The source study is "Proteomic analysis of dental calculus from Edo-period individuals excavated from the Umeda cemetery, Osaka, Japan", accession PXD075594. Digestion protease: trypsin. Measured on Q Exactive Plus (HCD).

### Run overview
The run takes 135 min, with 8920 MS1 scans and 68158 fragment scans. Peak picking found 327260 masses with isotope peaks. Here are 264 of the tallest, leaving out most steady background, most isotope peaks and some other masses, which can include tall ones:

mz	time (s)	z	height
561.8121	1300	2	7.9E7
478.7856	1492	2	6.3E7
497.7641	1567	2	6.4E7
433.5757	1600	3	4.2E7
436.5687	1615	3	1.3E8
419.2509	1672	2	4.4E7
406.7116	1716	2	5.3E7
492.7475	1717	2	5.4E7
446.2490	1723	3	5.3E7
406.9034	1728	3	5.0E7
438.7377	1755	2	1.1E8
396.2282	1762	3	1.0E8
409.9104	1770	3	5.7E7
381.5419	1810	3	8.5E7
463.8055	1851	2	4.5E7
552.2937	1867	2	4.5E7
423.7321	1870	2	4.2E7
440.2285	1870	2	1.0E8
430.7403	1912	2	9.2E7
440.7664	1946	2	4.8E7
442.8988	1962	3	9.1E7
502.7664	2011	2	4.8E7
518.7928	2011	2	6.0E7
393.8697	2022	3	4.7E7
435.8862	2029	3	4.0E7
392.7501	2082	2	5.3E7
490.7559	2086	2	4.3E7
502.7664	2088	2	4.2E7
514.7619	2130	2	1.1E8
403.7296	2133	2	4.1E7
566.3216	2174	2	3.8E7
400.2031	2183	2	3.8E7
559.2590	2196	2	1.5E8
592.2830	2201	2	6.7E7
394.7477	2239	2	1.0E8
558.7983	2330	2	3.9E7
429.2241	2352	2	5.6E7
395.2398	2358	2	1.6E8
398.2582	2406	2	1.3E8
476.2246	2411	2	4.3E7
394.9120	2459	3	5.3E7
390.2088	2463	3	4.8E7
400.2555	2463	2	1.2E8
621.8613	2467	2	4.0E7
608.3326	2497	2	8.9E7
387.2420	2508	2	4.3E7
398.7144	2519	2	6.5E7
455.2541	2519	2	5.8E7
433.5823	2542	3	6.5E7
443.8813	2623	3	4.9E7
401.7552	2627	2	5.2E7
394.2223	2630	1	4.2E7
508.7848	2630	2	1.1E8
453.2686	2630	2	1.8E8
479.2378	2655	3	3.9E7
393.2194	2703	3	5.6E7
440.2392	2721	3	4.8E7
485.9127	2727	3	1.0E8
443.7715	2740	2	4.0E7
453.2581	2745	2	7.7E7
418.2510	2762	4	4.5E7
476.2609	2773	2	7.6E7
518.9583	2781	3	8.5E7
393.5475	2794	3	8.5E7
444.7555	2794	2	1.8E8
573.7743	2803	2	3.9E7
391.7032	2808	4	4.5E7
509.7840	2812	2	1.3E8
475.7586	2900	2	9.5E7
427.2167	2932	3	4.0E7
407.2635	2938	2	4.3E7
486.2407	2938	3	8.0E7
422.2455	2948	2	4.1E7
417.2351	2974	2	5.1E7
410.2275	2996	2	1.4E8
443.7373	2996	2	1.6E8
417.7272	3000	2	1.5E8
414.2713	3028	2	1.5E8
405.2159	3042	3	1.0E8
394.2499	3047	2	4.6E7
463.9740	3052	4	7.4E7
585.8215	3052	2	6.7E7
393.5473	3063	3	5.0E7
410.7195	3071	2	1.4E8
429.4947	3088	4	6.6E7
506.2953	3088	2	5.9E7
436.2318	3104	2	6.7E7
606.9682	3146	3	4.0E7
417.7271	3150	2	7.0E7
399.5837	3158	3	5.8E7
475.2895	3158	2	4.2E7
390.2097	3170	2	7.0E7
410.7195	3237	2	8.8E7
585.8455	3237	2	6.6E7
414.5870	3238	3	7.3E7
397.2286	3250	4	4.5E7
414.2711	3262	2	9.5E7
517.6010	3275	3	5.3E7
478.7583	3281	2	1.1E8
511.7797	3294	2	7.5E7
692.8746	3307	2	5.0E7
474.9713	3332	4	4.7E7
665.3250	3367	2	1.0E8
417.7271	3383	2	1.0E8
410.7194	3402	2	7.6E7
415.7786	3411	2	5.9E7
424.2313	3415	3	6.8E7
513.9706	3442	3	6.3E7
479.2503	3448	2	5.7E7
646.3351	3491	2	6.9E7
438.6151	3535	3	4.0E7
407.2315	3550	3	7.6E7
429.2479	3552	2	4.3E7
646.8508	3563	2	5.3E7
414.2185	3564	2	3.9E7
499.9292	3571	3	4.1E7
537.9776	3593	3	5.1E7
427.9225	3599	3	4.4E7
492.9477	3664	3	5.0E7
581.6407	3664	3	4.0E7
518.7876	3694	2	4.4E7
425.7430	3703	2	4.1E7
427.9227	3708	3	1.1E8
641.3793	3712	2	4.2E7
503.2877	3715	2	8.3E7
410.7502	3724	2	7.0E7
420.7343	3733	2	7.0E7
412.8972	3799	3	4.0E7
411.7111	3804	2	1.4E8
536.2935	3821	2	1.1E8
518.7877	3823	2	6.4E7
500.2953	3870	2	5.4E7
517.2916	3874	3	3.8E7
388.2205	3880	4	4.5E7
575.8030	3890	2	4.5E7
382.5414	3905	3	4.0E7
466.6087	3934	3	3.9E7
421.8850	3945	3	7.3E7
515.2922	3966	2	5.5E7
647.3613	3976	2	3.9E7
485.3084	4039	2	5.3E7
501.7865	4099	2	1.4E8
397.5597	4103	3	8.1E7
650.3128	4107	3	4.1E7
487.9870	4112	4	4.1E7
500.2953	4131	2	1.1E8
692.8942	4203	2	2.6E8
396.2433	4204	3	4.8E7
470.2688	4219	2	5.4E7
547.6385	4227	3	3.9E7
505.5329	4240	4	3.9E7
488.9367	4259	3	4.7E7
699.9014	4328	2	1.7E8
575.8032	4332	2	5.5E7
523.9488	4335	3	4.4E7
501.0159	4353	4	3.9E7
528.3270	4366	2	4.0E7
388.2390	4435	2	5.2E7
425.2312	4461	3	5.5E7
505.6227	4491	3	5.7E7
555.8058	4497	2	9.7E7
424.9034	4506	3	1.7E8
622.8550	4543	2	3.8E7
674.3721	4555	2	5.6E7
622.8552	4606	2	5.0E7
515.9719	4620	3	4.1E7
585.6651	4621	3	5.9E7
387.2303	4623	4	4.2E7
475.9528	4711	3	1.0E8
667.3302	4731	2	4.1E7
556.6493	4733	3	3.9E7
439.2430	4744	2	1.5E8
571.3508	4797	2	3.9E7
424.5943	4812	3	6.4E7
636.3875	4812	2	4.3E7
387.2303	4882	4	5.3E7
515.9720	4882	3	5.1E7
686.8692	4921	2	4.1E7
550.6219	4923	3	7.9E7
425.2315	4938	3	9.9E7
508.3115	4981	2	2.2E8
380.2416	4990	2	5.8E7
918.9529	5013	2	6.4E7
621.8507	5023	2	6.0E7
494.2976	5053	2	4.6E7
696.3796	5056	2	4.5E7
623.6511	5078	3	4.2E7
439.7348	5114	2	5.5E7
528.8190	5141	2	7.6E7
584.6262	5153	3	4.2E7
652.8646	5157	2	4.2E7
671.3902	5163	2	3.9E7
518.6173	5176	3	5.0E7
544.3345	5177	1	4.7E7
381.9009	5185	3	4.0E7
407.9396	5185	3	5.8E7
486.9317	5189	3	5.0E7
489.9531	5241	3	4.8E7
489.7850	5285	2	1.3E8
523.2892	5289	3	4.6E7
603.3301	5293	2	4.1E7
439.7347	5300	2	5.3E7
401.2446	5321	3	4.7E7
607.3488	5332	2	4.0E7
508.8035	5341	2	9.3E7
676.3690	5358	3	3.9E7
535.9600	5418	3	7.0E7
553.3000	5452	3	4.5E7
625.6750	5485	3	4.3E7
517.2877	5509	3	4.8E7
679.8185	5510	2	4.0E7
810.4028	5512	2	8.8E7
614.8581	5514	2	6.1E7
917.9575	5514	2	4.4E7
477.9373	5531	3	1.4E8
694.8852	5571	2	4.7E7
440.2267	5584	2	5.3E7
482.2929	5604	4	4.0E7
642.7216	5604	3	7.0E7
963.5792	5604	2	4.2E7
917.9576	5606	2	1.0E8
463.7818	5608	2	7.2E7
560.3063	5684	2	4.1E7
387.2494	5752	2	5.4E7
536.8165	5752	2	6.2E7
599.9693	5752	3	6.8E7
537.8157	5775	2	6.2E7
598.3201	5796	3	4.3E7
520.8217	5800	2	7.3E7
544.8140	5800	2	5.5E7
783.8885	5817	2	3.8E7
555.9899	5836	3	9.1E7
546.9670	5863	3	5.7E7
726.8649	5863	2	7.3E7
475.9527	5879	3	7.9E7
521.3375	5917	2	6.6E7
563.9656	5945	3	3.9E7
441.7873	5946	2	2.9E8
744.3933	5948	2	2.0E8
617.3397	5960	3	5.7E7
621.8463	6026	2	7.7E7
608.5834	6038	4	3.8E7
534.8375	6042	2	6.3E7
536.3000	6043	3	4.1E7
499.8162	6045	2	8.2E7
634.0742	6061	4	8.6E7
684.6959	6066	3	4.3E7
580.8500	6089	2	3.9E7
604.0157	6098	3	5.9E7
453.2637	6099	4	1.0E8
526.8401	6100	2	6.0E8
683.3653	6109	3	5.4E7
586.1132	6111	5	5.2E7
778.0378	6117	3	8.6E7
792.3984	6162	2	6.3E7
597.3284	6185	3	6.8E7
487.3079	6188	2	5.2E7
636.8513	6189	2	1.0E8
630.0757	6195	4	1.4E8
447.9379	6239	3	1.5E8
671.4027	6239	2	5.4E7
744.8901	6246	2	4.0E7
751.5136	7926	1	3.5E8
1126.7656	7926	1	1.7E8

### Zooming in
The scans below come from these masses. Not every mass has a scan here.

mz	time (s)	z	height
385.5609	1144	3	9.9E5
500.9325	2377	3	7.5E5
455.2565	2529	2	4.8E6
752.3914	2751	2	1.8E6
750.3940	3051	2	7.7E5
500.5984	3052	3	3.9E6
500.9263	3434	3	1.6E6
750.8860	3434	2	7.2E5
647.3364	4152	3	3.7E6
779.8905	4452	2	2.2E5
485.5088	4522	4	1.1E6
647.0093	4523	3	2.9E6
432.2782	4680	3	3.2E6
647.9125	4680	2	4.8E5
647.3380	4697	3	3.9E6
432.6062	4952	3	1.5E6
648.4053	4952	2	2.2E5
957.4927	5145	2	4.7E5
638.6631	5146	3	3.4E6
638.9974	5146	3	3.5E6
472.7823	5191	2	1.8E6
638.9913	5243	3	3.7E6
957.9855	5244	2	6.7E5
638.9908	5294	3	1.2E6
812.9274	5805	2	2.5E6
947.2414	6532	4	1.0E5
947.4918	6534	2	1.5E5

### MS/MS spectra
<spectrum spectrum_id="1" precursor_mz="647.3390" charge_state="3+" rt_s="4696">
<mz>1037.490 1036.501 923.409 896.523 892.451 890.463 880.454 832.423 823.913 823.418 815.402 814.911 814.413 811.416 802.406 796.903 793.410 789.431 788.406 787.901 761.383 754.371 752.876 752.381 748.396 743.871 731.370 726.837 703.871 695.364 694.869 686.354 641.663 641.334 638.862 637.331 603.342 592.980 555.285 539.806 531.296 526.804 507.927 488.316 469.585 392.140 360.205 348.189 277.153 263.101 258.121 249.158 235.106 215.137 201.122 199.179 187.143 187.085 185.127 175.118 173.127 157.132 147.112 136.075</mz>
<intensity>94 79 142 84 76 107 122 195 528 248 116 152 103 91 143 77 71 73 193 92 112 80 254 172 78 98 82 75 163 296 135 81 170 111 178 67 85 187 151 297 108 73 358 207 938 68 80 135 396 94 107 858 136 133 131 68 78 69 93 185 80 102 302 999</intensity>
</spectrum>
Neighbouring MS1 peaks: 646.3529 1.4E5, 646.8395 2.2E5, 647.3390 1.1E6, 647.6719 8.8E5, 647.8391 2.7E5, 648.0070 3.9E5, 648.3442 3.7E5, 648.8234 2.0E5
Proposed sequence: YLAAN(+0.98)NVDRYRDLISR
Assignment confidence: high
Alternative assignments: n/a
What each peak is:
175.118: y1
488.316: y4
603.342: y5
539.806: y8^2+
703.871: y11^2+
761.383: y12^2+
796.903: y13^2+
832.423: y14^2+
555.285: y14^3+
592.980: y15^3+
277.153: b2
348.189: b3
726.837: b12^2+
531.296: y8-NH3^2+
694.869: y11-H2O^2+
695.364: y11-NH3^2+
752.381: y12-H2O^2+
752.876: y12-NH3^2+
787.901: y13-H2O^2+
823.418: y14-H2O^2+
823.913: y14-NH3^2+
880.454: y15-NH3^2+
249.158: a2
641.334: prec-H2O^3+
641.663: prec-NH3^3+
157.132: internal LA-CO
173.127: internal IS-CO
185.127: internal LA
201.122: internal IS
136.075: immonium Y

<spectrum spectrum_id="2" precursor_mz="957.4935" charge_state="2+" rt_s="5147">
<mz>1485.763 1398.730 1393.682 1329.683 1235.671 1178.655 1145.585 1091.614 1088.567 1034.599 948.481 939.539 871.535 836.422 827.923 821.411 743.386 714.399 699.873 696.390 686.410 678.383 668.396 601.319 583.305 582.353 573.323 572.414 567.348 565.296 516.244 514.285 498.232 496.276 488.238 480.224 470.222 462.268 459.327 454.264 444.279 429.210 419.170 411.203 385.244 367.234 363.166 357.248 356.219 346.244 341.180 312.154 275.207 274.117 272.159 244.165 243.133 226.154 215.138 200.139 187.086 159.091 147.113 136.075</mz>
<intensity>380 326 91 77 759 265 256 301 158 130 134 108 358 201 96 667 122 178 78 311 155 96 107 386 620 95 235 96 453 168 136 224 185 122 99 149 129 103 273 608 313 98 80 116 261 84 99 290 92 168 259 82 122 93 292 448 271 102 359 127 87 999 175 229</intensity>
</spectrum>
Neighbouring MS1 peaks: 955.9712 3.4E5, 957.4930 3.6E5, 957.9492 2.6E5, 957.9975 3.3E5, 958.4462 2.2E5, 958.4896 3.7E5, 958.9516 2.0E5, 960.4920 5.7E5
Proposed sequence: EIWSYGSGYGGNAILAKK
Assignment confidence: high
Alternative assignments: n/a
What each peak is:
147.113: y1
275.207: y2
346.244: y3
459.327: y4
572.414: y5
871.535: y9
1034.599: y10
1091.614: y11
1178.655: y12
1235.671: y13
1398.730: y14
699.873: y14^2+
1485.763: y15
743.386: y15^2+
836.422: y16^2+
243.133: b2
429.210: b3
516.244: b4
827.923: y16-NH3^2+
411.203: b3-H2O
498.232: b4-H2O
215.138: a2
948.481: prec-H2O^2+
200.139: internal AK
274.117: internal WS
136.075: immonium Y
159.091: immonium W

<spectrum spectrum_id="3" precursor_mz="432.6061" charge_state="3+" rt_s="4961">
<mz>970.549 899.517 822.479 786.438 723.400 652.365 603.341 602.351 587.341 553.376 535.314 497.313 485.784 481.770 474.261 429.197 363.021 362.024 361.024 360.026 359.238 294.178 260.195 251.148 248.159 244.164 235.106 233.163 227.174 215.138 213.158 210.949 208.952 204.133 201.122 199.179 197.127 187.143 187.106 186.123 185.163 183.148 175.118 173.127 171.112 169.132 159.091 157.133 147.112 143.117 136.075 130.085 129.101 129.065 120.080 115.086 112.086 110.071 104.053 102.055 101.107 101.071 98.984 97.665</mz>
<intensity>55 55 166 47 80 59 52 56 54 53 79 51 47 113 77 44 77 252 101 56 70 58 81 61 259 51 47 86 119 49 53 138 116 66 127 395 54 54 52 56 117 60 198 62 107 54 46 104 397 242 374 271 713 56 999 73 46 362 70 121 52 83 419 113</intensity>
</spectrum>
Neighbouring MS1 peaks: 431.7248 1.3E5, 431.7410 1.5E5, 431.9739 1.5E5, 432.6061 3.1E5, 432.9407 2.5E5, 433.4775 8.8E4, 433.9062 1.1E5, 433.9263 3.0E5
Proposed sequence: LIVAIGRIPN(+0.98)TK
Assignment confidence: fairly high
Alternative assignments: n/a
What each peak is:
147.112: y1
248.159: y2
786.438: y7
899.517: y8
970.549: y9
485.784: y9^2+
535.314: y10^2+
227.174: b2
129.101: y1-H2O
130.085: y1-NH3
199.179: a2
101.107: immonium K
112.086: immonium R-NH3

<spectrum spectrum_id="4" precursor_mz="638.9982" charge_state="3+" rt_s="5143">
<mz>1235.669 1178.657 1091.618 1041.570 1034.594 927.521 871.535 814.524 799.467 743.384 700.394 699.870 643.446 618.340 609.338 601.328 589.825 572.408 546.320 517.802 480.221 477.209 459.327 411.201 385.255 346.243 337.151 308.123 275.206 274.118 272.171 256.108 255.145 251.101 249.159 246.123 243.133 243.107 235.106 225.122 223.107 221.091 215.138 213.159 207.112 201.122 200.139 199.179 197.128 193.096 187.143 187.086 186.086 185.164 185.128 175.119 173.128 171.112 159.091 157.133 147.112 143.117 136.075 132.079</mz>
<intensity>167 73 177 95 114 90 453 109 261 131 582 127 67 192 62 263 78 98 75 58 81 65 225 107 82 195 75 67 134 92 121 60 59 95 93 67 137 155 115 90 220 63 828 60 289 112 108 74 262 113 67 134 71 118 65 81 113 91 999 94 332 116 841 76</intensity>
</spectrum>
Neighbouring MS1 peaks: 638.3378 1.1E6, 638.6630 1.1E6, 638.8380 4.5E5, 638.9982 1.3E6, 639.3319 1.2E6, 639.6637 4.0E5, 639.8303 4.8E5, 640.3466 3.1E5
Proposed sequence: EIWSYGSGYGGNAILAKK isolated at M+1
Assignment confidence: high
Alternative assignments: n/a
What each peak is:
147.112: y1
275.206: y2
346.243: y3
459.327: y4
572.408: y5
643.446: y6
871.535: y9
1034.594: y10
517.802: y10^2+
1091.618: y11
546.320: y11^2+
1178.657: y12
589.825: y12^2+
1235.669: y13
618.340: y13^2+
699.870: y14^2+
743.384: y15^2+
243.133: b2
609.338: y13-H2O^2+
225.122: b2-H2O
411.201: b3-H2O
215.138: a2
157.133: internal AI-CO
185.128: internal AI
186.086: internal NA
193.096: internal YG-CO
200.139: internal AK
221.091: internal YG
223.107: internal SY-CO
243.107: internal GNA
246.123: internal WS-CO
251.101: internal SY
256.108: internal WS-H2O
274.118: internal WS
308.123: internal SYG
136.075: immonium Y
159.091: immonium W

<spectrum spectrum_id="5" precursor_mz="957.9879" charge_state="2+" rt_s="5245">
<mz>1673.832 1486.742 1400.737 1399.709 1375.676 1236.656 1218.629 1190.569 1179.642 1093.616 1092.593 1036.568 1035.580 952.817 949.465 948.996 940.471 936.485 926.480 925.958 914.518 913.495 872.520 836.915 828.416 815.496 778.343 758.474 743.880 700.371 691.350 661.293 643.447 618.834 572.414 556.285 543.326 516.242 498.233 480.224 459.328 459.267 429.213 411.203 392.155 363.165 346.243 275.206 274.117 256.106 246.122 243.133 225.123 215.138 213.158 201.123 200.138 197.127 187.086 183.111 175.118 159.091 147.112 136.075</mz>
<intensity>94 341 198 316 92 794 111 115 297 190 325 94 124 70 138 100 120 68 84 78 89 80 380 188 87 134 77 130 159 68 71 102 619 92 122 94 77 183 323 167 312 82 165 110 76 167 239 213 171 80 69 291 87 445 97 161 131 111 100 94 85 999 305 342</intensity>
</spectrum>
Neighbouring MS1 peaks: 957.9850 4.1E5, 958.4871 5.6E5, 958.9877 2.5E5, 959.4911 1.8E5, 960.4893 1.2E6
Compared with scan 2, the neutral mass is about 0.99 Da heavier. Recurring here: that scan's b2, b3, b4, y1, y2, y3, y4 and y5. Shifted by that mass: scan 2's y9 to 872.520, y10 to 1035.580, y11 to 1092.593, y12 to 1179.642, y13 to 1236.656.
Proposed sequence: EIWSYGSGYGGN(+0.98)AILAKK
Assignment confidence: high
Alternative assignments: n/a
What each peak is:
147.112: y1
275.206: y2
346.243: y3
459.328: y4
572.414: y5
643.447: y6
758.474: y7
815.496: y8
872.520: y9
1035.580: y10
1092.593: y11
1179.642: y12
1236.656: y13
618.834: y13^2+
1399.709: y14
700.371: y14^2+
1486.742: y15
743.880: y15^2+
836.915: y16^2+
243.133: b2
429.213: b3
516.242: b4
1218.629: y13-H2O
691.350: y14-H2O^2+
828.416: y16-NH3^2+
225.123: b2-H2O
411.203: b3-H2O
498.233: b4-H2O
661.293: b5-H2O
215.138: a2
949.465: prec-NH3^2+
200.138: internal AK
246.122: internal WS-CO
256.106: internal WS-H2O
274.117: internal WS
136.075: immonium Y
159.091: immonium W

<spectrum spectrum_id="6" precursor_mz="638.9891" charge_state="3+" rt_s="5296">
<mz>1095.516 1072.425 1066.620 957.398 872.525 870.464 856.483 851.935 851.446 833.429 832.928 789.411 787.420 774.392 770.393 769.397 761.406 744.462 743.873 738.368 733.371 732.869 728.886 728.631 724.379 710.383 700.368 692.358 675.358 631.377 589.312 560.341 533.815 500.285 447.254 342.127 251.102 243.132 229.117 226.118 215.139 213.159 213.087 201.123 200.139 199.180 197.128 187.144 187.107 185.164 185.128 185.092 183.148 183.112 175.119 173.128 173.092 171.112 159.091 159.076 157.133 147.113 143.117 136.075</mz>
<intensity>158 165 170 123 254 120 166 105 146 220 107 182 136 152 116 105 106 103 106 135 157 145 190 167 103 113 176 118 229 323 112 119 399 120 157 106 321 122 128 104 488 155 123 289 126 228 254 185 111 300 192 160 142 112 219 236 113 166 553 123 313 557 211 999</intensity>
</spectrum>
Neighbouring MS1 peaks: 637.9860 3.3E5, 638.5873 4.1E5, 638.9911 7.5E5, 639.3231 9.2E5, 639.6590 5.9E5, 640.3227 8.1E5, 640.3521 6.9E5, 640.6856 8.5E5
Proposed sequence: unassigned

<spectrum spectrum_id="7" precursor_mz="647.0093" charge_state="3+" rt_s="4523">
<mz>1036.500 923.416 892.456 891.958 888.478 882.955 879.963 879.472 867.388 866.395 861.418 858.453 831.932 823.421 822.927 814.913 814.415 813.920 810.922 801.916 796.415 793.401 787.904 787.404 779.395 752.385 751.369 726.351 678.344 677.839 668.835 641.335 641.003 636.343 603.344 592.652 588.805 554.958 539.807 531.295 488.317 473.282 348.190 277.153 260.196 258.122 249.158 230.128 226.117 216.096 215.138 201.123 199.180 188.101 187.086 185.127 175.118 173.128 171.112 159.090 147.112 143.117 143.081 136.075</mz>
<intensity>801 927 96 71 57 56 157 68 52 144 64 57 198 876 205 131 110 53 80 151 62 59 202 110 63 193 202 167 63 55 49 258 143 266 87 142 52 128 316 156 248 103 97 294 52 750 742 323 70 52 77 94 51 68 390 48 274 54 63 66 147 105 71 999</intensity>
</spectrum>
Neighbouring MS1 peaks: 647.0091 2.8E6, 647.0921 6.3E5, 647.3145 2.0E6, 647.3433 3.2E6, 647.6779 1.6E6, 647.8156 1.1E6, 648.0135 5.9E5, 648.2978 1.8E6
Relative to scan 1, this peptide measures about 0.99 Da lighter. Recurring here: scan 1's b2, b3, y1, y4, y5 and y8^2+. Shifted by that mass, divided by the ion's charge: scan 1's b12^2+ to 726.351, y13^2+ to 796.415, y14^2+ to 831.932, y14^3+ to 554.958, y15^3+ to 592.652.
Proposed sequence: YLAANNVDRYRDLISR
Assignment confidence: fairly high
Alternative assignments: n/a
What each peak is:
175.118: y1
488.317: y4
603.344: y5
539.807: y8^2+
796.415: y13^2+
831.932: y14^2+
554.958: y14^3+
888.478: y15^2+
592.652: y15^3+
277.153: b2
348.190: b3
668.835: b11^2+
726.351: b12^2+
882.955: b15^2+
531.295: y8-NH3^2+
588.805: y9-NH3^2+
752.385: y12-NH3^2+
787.404: y13-H2O^2+
787.904: y13-NH3^2+
822.927: y14-H2O^2+
823.421: y14-NH3^2+
879.472: y15-H2O^2+
879.963: y15-NH3^2+
249.158: a2
641.003: prec-H2O^3+
641.335: prec-NH3^3+
143.081: internal AA
173.128: internal IS-CO
185.127: internal LA
201.123: internal IS
136.075: immonium Y
Looks chimeric with: AWLGDDYAQVR, 2+, precursor 647.31. Ions: b2 258.122, y4 473.282, y5 636.343, y6 751.369, y7 866.395, y8 923.416, y9 1036.500

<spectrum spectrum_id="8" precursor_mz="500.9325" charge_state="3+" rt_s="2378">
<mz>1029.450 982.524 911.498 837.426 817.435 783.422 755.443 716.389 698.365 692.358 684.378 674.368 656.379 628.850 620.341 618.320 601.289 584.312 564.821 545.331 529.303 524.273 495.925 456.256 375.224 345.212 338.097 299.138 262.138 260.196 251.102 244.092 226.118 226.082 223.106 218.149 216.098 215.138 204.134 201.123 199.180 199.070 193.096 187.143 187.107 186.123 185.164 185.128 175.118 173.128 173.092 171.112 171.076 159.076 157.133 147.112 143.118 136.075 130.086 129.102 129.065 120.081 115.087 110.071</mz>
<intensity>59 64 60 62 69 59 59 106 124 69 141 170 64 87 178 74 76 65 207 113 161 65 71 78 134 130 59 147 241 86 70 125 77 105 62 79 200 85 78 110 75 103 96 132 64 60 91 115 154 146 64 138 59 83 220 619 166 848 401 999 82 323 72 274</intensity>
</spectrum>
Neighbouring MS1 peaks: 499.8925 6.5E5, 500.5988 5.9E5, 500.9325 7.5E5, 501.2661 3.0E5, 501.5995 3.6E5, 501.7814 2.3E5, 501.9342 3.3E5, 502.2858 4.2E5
Proposed sequence: NEQAGAIRDAVLDK isolated at M+1
Assignment confidence: high
Alternative assignments: n/a
What each peak is:
147.112: y1
262.138: y2
375.224: y3
545.331: y5
529.303: y10^2+
564.821: y11^2+
628.850: y12^2+
244.092: b2
129.102: y1-H2O
130.086: y1-NH3
620.341: y12-NH3^2+
226.082: b2-H2O
216.098: a2
456.256: internal AIRD

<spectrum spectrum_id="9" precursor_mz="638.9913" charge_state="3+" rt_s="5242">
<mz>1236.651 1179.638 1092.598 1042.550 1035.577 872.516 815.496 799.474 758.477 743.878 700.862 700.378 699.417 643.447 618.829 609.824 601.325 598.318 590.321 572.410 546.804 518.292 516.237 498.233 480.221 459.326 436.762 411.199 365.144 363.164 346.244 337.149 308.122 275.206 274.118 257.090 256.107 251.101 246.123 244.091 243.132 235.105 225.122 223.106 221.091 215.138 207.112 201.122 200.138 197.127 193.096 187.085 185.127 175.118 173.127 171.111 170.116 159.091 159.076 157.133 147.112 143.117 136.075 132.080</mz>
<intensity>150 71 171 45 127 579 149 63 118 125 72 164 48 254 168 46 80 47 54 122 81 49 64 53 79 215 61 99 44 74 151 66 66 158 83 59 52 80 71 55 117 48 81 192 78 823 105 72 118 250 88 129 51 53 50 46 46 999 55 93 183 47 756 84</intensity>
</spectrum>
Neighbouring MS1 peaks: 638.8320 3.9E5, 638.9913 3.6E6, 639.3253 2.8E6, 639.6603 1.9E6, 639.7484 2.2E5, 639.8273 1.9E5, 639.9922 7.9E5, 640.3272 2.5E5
Same neutral mass as scan 5, in a different charge state and at about the same time. Recurring here: that scan's y8, y9, y10, y11, y12, y13, y13^2+ and y15^2+.
Proposed sequence: EIWSYGSGYGGN(+0.98)AILAKK
Assignment confidence: high
Alternative assignments: n/a
What each peak is:
147.112: y1
275.206: y2
346.244: y3
459.326: y4
572.410: y5
643.447: y6
758.477: y7
815.496: y8
872.516: y9
436.762: y9^2+
1035.577: y10
518.292: y10^2+
1092.598: y11
546.804: y11^2+
1179.638: y12
590.321: y12^2+
1236.651: y13
618.829: y13^2+
743.878: y15^2+
243.132: b2
516.237: b4
609.824: y13-H2O^2+
225.122: b2-H2O
411.199: b3-H2O
498.233: b4-H2O
215.138: a2
157.133: internal AI-CO
185.127: internal AI
193.096: internal YG-CO
200.138: internal AK
221.091: internal YG
223.106: internal SY-CO
244.091: internal GN(+0.98)A
246.123: internal WS-CO
251.101: internal SY
256.107: internal WS-H2O
274.118: internal WS
308.122: internal SYG
365.144: internal YGSG
136.075: immonium Y
159.091: immonium W

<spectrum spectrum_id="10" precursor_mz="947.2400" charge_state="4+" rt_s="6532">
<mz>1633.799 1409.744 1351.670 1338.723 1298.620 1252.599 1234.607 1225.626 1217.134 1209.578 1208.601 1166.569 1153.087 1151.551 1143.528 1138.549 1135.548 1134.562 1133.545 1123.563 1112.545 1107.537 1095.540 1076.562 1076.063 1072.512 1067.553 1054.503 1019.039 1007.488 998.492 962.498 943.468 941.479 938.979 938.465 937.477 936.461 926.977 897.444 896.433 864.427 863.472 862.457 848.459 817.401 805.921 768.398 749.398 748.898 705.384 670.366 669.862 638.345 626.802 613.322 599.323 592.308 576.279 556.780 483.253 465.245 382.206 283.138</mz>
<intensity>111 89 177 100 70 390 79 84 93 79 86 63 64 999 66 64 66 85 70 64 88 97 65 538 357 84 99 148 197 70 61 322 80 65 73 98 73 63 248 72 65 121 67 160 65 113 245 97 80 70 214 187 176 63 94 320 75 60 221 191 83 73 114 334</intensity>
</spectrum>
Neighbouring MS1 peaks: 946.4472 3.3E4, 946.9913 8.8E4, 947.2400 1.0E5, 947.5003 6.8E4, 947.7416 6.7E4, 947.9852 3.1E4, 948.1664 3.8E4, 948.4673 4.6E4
Proposed sequence: HNIRTGFATNLLASGGIEALNPGQVTPGTEEFTTAAK isolated at M+2
Assignment confidence: high
Alternative assignments: n/a
What each peak is:
638.345: y6
896.433: y8
1054.503: y10
1151.551: y11
576.279: y11^2+
1252.599: y12
626.802: y12^2+
1351.670: y13
1633.799: y16
817.401: y16^2+
1112.545: b10
556.780: b10^2+
1225.626: b11
613.322: b11^2+
1338.723: b12
669.862: b12^2+
1409.744: b13
705.384: b13^2+
748.898: b14^2+
805.921: b16^2+
862.457: b17^2+
926.977: b18^2+
962.498: b19^2+
1019.039: b20^2+
1076.063: b21^2+
1153.087: b23^2+
1217.134: b24^2+
1133.545: y11-H2O
1107.537: y22-NH3^2+
1135.548: y23-H2O^2+
1095.540: b10-NH3
1208.601: b11-NH3
768.398: b15-H2O^2+
1067.553: b21-NH3^2+
283.138: internal PGQ
382.206: internal LNPG
483.253: internal PGQVT
670.366: b12^2+ isotope
749.398: b14^2+ isotope
897.444: y8 isotope
1076.562: b21^2+ isotope

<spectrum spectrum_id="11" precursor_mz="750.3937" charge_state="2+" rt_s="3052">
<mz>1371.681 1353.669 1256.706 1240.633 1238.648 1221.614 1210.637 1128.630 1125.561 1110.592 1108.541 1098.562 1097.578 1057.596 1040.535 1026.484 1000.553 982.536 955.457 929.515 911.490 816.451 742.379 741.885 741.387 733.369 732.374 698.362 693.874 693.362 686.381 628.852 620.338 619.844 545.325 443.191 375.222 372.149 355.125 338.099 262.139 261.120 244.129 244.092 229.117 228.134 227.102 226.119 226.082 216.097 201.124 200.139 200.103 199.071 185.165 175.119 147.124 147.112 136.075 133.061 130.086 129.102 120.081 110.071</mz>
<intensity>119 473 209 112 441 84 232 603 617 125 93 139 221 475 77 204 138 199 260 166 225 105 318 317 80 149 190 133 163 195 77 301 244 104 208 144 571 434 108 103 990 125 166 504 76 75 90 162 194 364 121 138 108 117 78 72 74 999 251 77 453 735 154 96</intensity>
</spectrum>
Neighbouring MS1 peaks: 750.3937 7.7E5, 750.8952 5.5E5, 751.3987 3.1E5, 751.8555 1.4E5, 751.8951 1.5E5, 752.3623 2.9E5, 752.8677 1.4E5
Proposed sequence: NEQAGAIRDAVLDK
Assignment confidence: high
Alternative assignments: n/a
What each peak is:
147.112: y1
262.139: y2
375.222: y3
545.325: y5
816.451: y7
1057.596: y10
1128.630: y11
1256.706: y12
628.852: y12^2+
693.362: y13^2+
244.092: b2
372.149: b3
443.191: b4
955.457: b9
1026.484: b10
1125.561: b11
1238.648: b12
1353.669: b13
129.102: y1-H2O
130.086: y1-NH3
244.129: y2-H2O
619.844: y12-H2O^2+
620.338: y12-NH3^2+
226.082: b2-H2O
355.125: b3-NH3
1108.541: b11-NH3
1221.614: b12-NH3
216.097: a2
741.387: prec-H2O^2+
741.885: prec-NH3^2+
200.103: internal QA
201.124: internal LD-CO
229.117: internal LD

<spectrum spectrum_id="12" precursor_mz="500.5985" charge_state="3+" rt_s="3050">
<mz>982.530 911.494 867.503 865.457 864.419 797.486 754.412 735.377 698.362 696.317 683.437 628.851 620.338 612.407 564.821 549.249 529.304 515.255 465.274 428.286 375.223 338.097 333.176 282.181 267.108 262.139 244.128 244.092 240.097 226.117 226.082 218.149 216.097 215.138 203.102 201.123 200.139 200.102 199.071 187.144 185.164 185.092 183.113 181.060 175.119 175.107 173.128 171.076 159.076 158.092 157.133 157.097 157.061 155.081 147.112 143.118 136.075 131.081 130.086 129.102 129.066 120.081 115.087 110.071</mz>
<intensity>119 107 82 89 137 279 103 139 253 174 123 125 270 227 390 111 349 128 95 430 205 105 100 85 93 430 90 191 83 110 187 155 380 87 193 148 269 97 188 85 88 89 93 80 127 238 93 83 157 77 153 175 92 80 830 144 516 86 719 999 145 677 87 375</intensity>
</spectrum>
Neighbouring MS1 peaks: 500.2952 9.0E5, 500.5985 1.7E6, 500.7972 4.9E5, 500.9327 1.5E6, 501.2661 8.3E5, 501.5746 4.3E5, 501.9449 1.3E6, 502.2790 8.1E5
Same neutral mass as scan 11, in a different charge state and at about the same time. Shared peaks include that scan's b2, y1, y2, y3 and y12^2+.
Proposed sequence: NEQAGAIRDAVLDK
Assignment confidence: high
Alternative assignments: n/a
What each peak is:
147.112: y1
262.139: y2
375.223: y3
465.274: y8^2+
529.304: y10^2+
564.821: y11^2+
628.851: y12^2+
244.092: b2
129.102: y1-H2O
130.086: y1-NH3
244.128: y2-H2O
620.338: y12-NH3^2+
226.082: b2-H2O
216.097: a2
200.102: internal AGA

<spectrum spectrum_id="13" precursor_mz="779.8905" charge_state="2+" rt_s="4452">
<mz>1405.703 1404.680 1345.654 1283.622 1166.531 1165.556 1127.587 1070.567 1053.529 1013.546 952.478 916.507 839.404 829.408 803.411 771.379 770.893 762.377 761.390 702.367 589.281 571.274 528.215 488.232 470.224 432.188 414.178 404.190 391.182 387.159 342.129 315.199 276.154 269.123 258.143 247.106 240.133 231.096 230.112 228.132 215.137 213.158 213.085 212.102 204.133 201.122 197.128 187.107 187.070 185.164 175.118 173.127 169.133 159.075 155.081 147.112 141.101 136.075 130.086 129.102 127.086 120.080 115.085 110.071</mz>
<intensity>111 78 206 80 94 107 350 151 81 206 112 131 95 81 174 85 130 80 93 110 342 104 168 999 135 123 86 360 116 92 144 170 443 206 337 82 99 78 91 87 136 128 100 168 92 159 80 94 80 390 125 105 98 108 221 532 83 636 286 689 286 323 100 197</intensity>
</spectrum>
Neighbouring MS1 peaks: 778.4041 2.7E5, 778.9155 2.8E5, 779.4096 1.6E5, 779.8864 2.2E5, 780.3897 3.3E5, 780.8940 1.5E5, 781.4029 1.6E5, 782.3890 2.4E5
Proposed sequence: GPGGYGGPLTITPDEK
Assignment confidence: high
Alternative assignments: n/a
What each peak is:
147.112: y1
276.154: y2
391.182: y3
488.232: y4
589.281: y5
702.367: y6
803.411: y7
1013.546: y9
1070.567: y10
1127.587: y11
1404.680: y14
155.081: b2
212.102: b3
269.123: b4
432.188: b5
1283.622: b14
129.102: y1-H2O
130.086: y1-NH3
258.143: y2-H2O
470.224: y4-H2O
571.274: y5-H2O
414.178: b5-H2O
528.215: b7-H2O
839.404: b10-H2O
952.478: b11-H2O
1053.529: b12-H2O
127.086: a2
404.190: a5
771.379: prec-NH3^2+
197.128: internal LT-H2O
213.085: internal PD
215.137: internal LT
342.129: internal PDE
136.075: immonium Y

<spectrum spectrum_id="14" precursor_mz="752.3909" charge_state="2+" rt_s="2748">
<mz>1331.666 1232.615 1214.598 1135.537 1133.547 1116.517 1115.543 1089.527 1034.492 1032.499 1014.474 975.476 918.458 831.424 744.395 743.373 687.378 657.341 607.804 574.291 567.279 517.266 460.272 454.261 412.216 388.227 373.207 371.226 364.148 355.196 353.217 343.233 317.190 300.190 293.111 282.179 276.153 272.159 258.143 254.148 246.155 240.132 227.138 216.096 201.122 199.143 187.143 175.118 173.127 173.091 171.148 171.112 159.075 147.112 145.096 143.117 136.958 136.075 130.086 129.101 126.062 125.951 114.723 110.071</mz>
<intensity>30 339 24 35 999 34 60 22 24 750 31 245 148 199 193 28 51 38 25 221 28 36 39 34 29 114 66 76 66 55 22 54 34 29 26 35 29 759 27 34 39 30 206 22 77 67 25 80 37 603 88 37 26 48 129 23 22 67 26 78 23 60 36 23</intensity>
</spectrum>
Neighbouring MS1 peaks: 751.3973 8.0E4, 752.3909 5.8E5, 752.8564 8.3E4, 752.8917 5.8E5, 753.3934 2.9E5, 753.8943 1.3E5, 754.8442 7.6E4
Proposed sequence: TAVVTGGSSGIGEAAAR
Assignment confidence: high
Alternative assignments: n/a
What each peak is:
175.118: y1
246.155: y2
317.190: y3
388.227: y4
517.266: y5
574.291: y6
687.378: y7
744.395: y8
831.424: y9
918.458: y10
975.476: y11
1032.499: y12
1133.547: y13
567.279: y13^2+
1232.615: y14
173.091: b2
272.159: b3
371.226: b4
1115.543: y13-H2O
1116.517: y13-NH3
1214.598: y14-H2O
607.804: y14-H2O^2+
657.341: y15-H2O^2+
254.148: b3-H2O
353.217: b4-H2O
454.261: b5-H2O
145.096: a2
343.233: a4
143.117: internal AV-CO
159.075: internal TG
171.112: internal AV
171.148: internal VV-CO
173.127: internal VT-CO
199.143: internal VV
201.122: internal VT
216.096: internal TGG
240.132: internal VTG-H2O
258.143: internal VTG
282.179: internal VVT-H2O
300.190: internal VVT

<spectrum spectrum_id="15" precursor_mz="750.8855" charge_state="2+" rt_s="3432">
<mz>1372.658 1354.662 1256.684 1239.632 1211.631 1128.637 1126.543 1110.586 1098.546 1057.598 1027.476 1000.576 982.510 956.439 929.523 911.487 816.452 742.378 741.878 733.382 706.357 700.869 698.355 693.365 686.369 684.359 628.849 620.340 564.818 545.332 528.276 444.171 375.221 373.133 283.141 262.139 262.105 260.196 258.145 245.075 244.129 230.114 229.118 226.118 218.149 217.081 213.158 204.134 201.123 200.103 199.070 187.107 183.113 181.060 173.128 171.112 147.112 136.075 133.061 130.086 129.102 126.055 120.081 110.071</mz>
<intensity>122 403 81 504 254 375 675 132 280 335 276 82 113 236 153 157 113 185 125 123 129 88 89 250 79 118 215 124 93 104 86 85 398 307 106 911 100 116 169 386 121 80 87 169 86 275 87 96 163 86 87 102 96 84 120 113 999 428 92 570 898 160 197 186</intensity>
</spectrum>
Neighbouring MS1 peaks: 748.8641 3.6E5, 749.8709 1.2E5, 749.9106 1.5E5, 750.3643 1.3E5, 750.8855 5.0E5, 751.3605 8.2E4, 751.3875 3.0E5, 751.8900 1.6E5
Against scan 12, the neutral mass is about 0.98 Da heavier. Recurring here: scan 12's y1, y2, y3, y11^2+ and y12^2+. Moved by the same mass: that scan's b2 to 245.075.
Proposed sequence: N(+0.98)EQAGAIRDAVLDK
Assignment confidence: high
Alternative assignments: n/a
What each peak is:
147.112: y1
262.139: y2
375.221: y3
545.332: y5
816.452: y7
1000.576: y9
1057.598: y10
1128.637: y11
564.818: y11^2+
1256.684: y12
628.849: y12^2+
693.365: y13^2+
245.075: b2
373.133: b3
444.171: b4
956.439: b9
1027.476: b10
1126.543: b11
1239.632: b12
1354.662: b13
129.102: y1-H2O
130.086: y1-NH3
244.129: y2-H2O
620.340: y12-NH3^2+
684.359: y13-H2O^2+
217.081: a2
1098.546: a11
1211.631: a12
741.878: prec-H2O^2+
742.378: prec-NH3^2+
171.112: internal AV
200.103: internal QA
201.123: internal LD-CO
213.158: internal VL
229.118: internal LD

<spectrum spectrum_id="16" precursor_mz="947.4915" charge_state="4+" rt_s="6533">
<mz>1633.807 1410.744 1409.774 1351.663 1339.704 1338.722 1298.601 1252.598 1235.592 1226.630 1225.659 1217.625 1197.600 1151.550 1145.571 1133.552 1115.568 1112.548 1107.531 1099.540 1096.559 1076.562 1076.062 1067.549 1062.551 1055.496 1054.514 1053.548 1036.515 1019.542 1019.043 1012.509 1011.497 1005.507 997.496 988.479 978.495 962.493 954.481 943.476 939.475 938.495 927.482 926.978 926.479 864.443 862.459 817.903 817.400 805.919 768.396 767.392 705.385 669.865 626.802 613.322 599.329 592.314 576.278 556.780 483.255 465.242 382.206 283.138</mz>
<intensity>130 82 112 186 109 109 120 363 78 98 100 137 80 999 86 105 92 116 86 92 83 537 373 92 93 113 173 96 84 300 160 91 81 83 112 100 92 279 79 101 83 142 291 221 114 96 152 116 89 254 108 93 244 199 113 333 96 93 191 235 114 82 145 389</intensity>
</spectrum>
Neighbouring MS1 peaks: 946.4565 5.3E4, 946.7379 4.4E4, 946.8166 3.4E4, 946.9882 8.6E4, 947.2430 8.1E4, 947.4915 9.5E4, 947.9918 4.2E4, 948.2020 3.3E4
Proposed sequence: HNIRTGFATNLLASGGIEALNPGQVTPGTEEFTTAAK isolated at M+3
Assignment confidence: medium
Alternative assignments: HNIRTGFATNLLASGGIEALN(+0.98)PGQVTPGTEEFTTAAK isolated at M+2 - very low
What each peak is under the best match:
767.392: y7
1054.514: y10
1151.550: y11
576.278: y11^2+
1252.598: y12
626.802: y12^2+
1351.663: y13
1633.807: y16
817.400: y16^2+
1112.548: b10
556.780: b10^2+
613.322: b11^2+
1338.722: b12
669.865: b12^2+
1409.774: b13
705.385: b13^2+
805.919: b16^2+
862.459: b17^2+
926.978: b18^2+
962.493: b19^2+
1019.043: b20^2+
1076.062: b21^2+
1133.552: y11-H2O
1235.592: y12-NH3
1107.531: y22-NH3^2+
768.396: b15-H2O^2+
1067.549: b21-NH3^2+
1115.568: b22-H2O^2+
283.138: internal PGQ
382.206: internal LNPG
483.255: internal PGQVT
817.903: y16^2+ isotope
927.482: b18^2+ isotope
1019.542: b20^2+ isotope
1076.562: b21^2+ isotope

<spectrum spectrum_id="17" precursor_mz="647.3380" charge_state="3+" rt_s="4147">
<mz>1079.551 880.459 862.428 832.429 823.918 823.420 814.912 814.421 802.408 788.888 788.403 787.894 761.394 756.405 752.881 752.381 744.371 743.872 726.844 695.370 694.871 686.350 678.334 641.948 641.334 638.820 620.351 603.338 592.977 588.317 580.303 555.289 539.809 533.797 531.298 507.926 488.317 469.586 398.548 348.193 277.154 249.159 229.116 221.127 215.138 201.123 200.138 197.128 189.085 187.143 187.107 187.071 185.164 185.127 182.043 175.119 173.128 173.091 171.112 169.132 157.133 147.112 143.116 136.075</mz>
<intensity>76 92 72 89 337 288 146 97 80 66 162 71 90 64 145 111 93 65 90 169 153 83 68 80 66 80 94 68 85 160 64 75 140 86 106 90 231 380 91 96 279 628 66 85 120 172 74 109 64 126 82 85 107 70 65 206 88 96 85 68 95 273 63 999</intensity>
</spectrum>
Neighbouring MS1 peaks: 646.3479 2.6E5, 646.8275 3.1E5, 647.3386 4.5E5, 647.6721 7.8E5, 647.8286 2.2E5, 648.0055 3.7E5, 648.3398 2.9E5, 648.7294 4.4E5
Proposed sequence: YLAAN(+0.98)NVDRYRDLISR
Assignment confidence: low
Alternative assignments: YLAANN(+0.98)VDRYRDLISR - very low
What each peak is under the best match:
175.119: y1
488.317: y4
603.338: y5
539.809: y8^2+
761.394: y12^2+
832.429: y14^2+
555.289: y14^3+
592.977: y15^3+
277.154: b2
348.193: b3
726.844: b12^2+
531.298: y8-NH3^2+
588.317: y9-H2O^2+
694.871: y11-H2O^2+
695.370: y11-NH3^2+
752.381: y12-H2O^2+
752.881: y12-NH3^2+
787.894: y13-H2O^2+
788.403: y13-NH3^2+
823.420: y14-H2O^2+
823.918: y14-NH3^2+
880.459: y15-NH3^2+
249.159: a2
641.334: prec-H2O^3+
157.133: internal LA-CO
173.128: internal IS-CO
185.127: internal LA
187.071: internal AN(+0.98)
201.123: internal IS
229.116: internal DL
136.075: immonium Y

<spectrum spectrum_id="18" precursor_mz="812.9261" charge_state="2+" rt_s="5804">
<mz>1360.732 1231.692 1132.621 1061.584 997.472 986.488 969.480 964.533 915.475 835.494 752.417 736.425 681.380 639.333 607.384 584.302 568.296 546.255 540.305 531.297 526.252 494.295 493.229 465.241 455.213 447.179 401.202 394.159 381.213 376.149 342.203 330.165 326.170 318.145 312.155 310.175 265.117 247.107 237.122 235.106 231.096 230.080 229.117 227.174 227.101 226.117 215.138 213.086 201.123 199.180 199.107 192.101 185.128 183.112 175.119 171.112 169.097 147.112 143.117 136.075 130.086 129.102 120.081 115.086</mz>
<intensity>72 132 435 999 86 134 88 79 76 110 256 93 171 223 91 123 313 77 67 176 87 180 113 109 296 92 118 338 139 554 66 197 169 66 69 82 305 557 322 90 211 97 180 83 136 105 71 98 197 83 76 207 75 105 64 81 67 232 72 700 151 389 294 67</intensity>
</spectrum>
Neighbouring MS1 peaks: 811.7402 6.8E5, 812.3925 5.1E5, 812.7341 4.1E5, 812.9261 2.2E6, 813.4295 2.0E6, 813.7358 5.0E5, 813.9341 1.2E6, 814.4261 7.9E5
Proposed sequence: YTEVAPEVEIIAYK
Assignment confidence: high
Alternative assignments: n/a
What each peak is:
147.112: y1
310.175: y2
381.213: y3
494.295: y4
607.384: y5
736.425: y6
835.494: y7
964.533: y8
1061.584: y9
531.297: y9^2+
1132.621: y10
1231.692: y11
1360.732: y12
265.117: b2
394.159: b3
493.229: b4
129.102: y1-H2O
130.086: y1-NH3
247.107: b2-H2O
376.149: b3-H2O
546.255: b5-H2O
237.122: a2
143.117: internal VA-CO
169.097: internal AP
171.112: internal VA
185.128: internal IA
199.107: internal PE-CO
199.180: internal II-CO
201.123: internal EV-CO
213.086: internal TE-H2O
227.101: internal PE
227.174: internal II
229.117: internal EV
231.096: internal TE
235.106: internal AY
312.155: internal TEV-H2O
326.170: internal PEV
330.165: internal TEV
342.203: internal VEI
401.202: internal TEVA
455.213: internal PEVE
568.296: internal PEVEI
681.380: internal PEVEII
136.075: immonium Y

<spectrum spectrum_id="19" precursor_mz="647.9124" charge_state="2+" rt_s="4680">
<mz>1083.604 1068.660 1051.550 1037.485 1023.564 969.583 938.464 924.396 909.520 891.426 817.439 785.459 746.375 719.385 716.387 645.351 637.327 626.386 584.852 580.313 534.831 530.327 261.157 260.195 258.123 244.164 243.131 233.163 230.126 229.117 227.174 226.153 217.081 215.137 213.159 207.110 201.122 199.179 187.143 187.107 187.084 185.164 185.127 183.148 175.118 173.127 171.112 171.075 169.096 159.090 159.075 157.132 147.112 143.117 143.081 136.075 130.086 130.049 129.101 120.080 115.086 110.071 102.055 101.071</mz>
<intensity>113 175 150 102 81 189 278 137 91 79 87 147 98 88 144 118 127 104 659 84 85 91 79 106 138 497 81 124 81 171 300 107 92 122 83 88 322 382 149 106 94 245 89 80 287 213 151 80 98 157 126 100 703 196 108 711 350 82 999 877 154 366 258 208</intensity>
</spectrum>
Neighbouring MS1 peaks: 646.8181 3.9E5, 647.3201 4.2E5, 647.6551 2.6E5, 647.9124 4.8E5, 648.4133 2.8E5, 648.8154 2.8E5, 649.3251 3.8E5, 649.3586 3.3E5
Compared with scan 3, this peptide measures about 0.99 Da lighter. Shared peaks include that scan's b2 and y1. Moved by the same mass, divided by the ion's charge: that scan's y7 to 785.459, y9 to 969.583, y10^2+ to 534.831.
Proposed sequence: LIVAIGRIPNTK
Assignment confidence: fairly high
Alternative assignments: n/a
What each peak is:
147.112: y1
785.459: y7
969.583: y9
1068.660: y10
534.831: y10^2+
227.174: b2
129.101: y1-H2O
130.086: y1-NH3
199.179: a2

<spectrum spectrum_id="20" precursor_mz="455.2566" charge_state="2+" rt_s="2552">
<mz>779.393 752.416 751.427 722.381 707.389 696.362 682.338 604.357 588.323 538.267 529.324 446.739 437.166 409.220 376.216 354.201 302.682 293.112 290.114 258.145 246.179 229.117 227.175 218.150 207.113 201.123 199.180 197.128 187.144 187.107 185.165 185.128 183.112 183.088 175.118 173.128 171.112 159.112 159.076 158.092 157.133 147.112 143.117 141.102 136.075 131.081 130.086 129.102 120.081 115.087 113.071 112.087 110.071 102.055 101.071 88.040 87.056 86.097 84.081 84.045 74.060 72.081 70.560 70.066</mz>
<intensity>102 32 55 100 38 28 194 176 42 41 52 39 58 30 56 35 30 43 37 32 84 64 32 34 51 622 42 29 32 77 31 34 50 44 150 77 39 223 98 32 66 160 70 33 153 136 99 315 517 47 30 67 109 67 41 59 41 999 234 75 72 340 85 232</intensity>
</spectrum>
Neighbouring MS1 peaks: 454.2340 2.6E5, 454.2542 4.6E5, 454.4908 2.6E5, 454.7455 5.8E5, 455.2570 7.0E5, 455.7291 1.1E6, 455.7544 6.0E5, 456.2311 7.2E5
Proposed sequence: IGRNFFR
Assignment confidence: low
Alternative assignments: n/a
What each peak is:
175.118: y1
171.112: b2
588.323: b5
158.092: y1-NH3
722.381: y5-NH3
779.393: y6-NH3
143.117: a2
446.739: prec-NH3^2+
86.097: immonium L/I
87.056: immonium N
112.087: immonium R-NH3
120.081: immonium F

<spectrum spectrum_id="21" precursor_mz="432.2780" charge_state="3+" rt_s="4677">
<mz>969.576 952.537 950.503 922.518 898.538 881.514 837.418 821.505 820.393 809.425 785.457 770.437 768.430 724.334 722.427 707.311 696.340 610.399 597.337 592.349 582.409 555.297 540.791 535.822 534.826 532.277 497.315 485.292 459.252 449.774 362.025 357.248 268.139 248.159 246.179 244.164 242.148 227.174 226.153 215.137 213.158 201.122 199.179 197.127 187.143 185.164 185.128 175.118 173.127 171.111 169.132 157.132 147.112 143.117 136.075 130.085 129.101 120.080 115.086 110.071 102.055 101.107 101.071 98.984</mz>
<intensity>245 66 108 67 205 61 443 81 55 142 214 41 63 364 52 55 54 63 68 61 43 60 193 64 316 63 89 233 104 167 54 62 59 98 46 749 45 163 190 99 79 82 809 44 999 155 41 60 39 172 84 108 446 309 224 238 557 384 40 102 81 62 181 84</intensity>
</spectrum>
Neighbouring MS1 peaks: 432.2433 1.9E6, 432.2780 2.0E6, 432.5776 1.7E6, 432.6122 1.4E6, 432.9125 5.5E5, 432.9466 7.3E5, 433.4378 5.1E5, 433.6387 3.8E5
The same neutral mass as scan 19, in a different charge state and at about the same time. The peaks in common include scan 19's b2, y1, y7, y9 and y10^2+.
Proposed sequence: LIVAIGRIPNTK
Assignment confidence: high
Alternative assignments: n/a
What each peak is:
147.112: y1
248.159: y2
459.252: y4
785.457: y7
898.538: y8
449.774: y8^2+
969.576: y9
485.292: y9^2+
534.826: y10^2+
227.174: b2
129.101: y1-H2O
130.085: y1-NH3
768.430: y7-NH3
881.514: y8-NH3
199.179: a2
242.148: internal AIG
101.107: immonium K

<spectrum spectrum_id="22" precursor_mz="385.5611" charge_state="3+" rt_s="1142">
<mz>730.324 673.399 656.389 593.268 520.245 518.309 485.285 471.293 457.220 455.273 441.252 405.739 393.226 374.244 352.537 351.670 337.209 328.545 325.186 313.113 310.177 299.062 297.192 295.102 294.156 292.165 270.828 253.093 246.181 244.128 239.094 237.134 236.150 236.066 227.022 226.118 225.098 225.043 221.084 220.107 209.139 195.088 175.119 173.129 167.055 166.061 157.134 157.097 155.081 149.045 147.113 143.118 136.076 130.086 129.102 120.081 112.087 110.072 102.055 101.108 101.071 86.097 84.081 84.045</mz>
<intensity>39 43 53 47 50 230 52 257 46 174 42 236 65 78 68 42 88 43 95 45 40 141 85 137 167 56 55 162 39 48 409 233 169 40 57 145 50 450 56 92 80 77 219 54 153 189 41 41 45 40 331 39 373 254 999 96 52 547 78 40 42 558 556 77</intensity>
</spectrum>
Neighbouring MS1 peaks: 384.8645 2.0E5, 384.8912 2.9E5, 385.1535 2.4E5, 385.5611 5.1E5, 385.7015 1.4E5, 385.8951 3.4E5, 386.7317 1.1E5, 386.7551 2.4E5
Proposed sequence: VHGVYKPGAVK
Assignment confidence: high
Alternative assignments: n/a
What each peak is:
147.113: y1
246.181: y2
471.293: y5
236.150: y5^2+
352.537: y10^3+
237.134: b2
294.156: b3
393.226: b4
129.102: y1-H2O
130.086: y1-NH3
209.139: a2
226.118: internal PGA
325.186: internal PGAV
457.220: internal HGVY
84.081: immonium K-NH3
101.108: immonium K
110.072: immonium H
136.076: immonium Y

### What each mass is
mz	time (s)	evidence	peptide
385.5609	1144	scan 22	VHGVYKPGAVK
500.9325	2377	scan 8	NEQAGAIRDAVLDK isolated at M+1
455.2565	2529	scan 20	IGRNFFR (uncertain)
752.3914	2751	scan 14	TAVVTGGSSGIGEAAAR
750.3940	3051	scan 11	NEQAGAIRDAVLDK
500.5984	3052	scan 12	NEQAGAIRDAVLDK
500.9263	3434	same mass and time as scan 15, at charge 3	N(+0.98)EQAGAIRDAVLDK
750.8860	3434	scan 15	N(+0.98)EQAGAIRDAVLDK
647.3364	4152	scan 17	YLAAN(+0.98)NVDRYRDLISR (only a guess)
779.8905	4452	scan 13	GPGGYGGPLTITPDEK
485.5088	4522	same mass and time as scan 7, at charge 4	YLAANNVDRYRDLISR
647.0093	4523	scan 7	YLAANNVDRYRDLISR
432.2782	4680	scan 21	LIVAIGRIPNTK
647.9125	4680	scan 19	LIVAIGRIPNTK
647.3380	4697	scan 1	YLAAN(+0.98)NVDRYRDLISR
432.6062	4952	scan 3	LIVAIGRIPN(+0.98)TK
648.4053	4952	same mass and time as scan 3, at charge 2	LIVAIGRIPN(+0.98)TK
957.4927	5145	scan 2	EIWSYGSGYGGNAILAKK
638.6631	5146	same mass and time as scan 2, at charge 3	EIWSYGSGYGGNAILAKK
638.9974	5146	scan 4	EIWSYGSGYGGNAILAKK isolated at M+1
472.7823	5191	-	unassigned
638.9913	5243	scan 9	EIWSYGSGYGGN(+0.98)AILAKK
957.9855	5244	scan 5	EIWSYGSGYGGN(+0.98)AILAKK
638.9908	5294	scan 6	unassigned
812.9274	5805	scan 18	YTEVAPEVEIIAYK
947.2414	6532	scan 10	HNIRTGFATNLLASGGIEALNPGQVTPGTEEFTTAAK isolated at M+2
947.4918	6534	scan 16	HNIRTGFATNLLASGGIEALNPGQVTPGTEEFTTAAK isolated at M+3 (uncertain)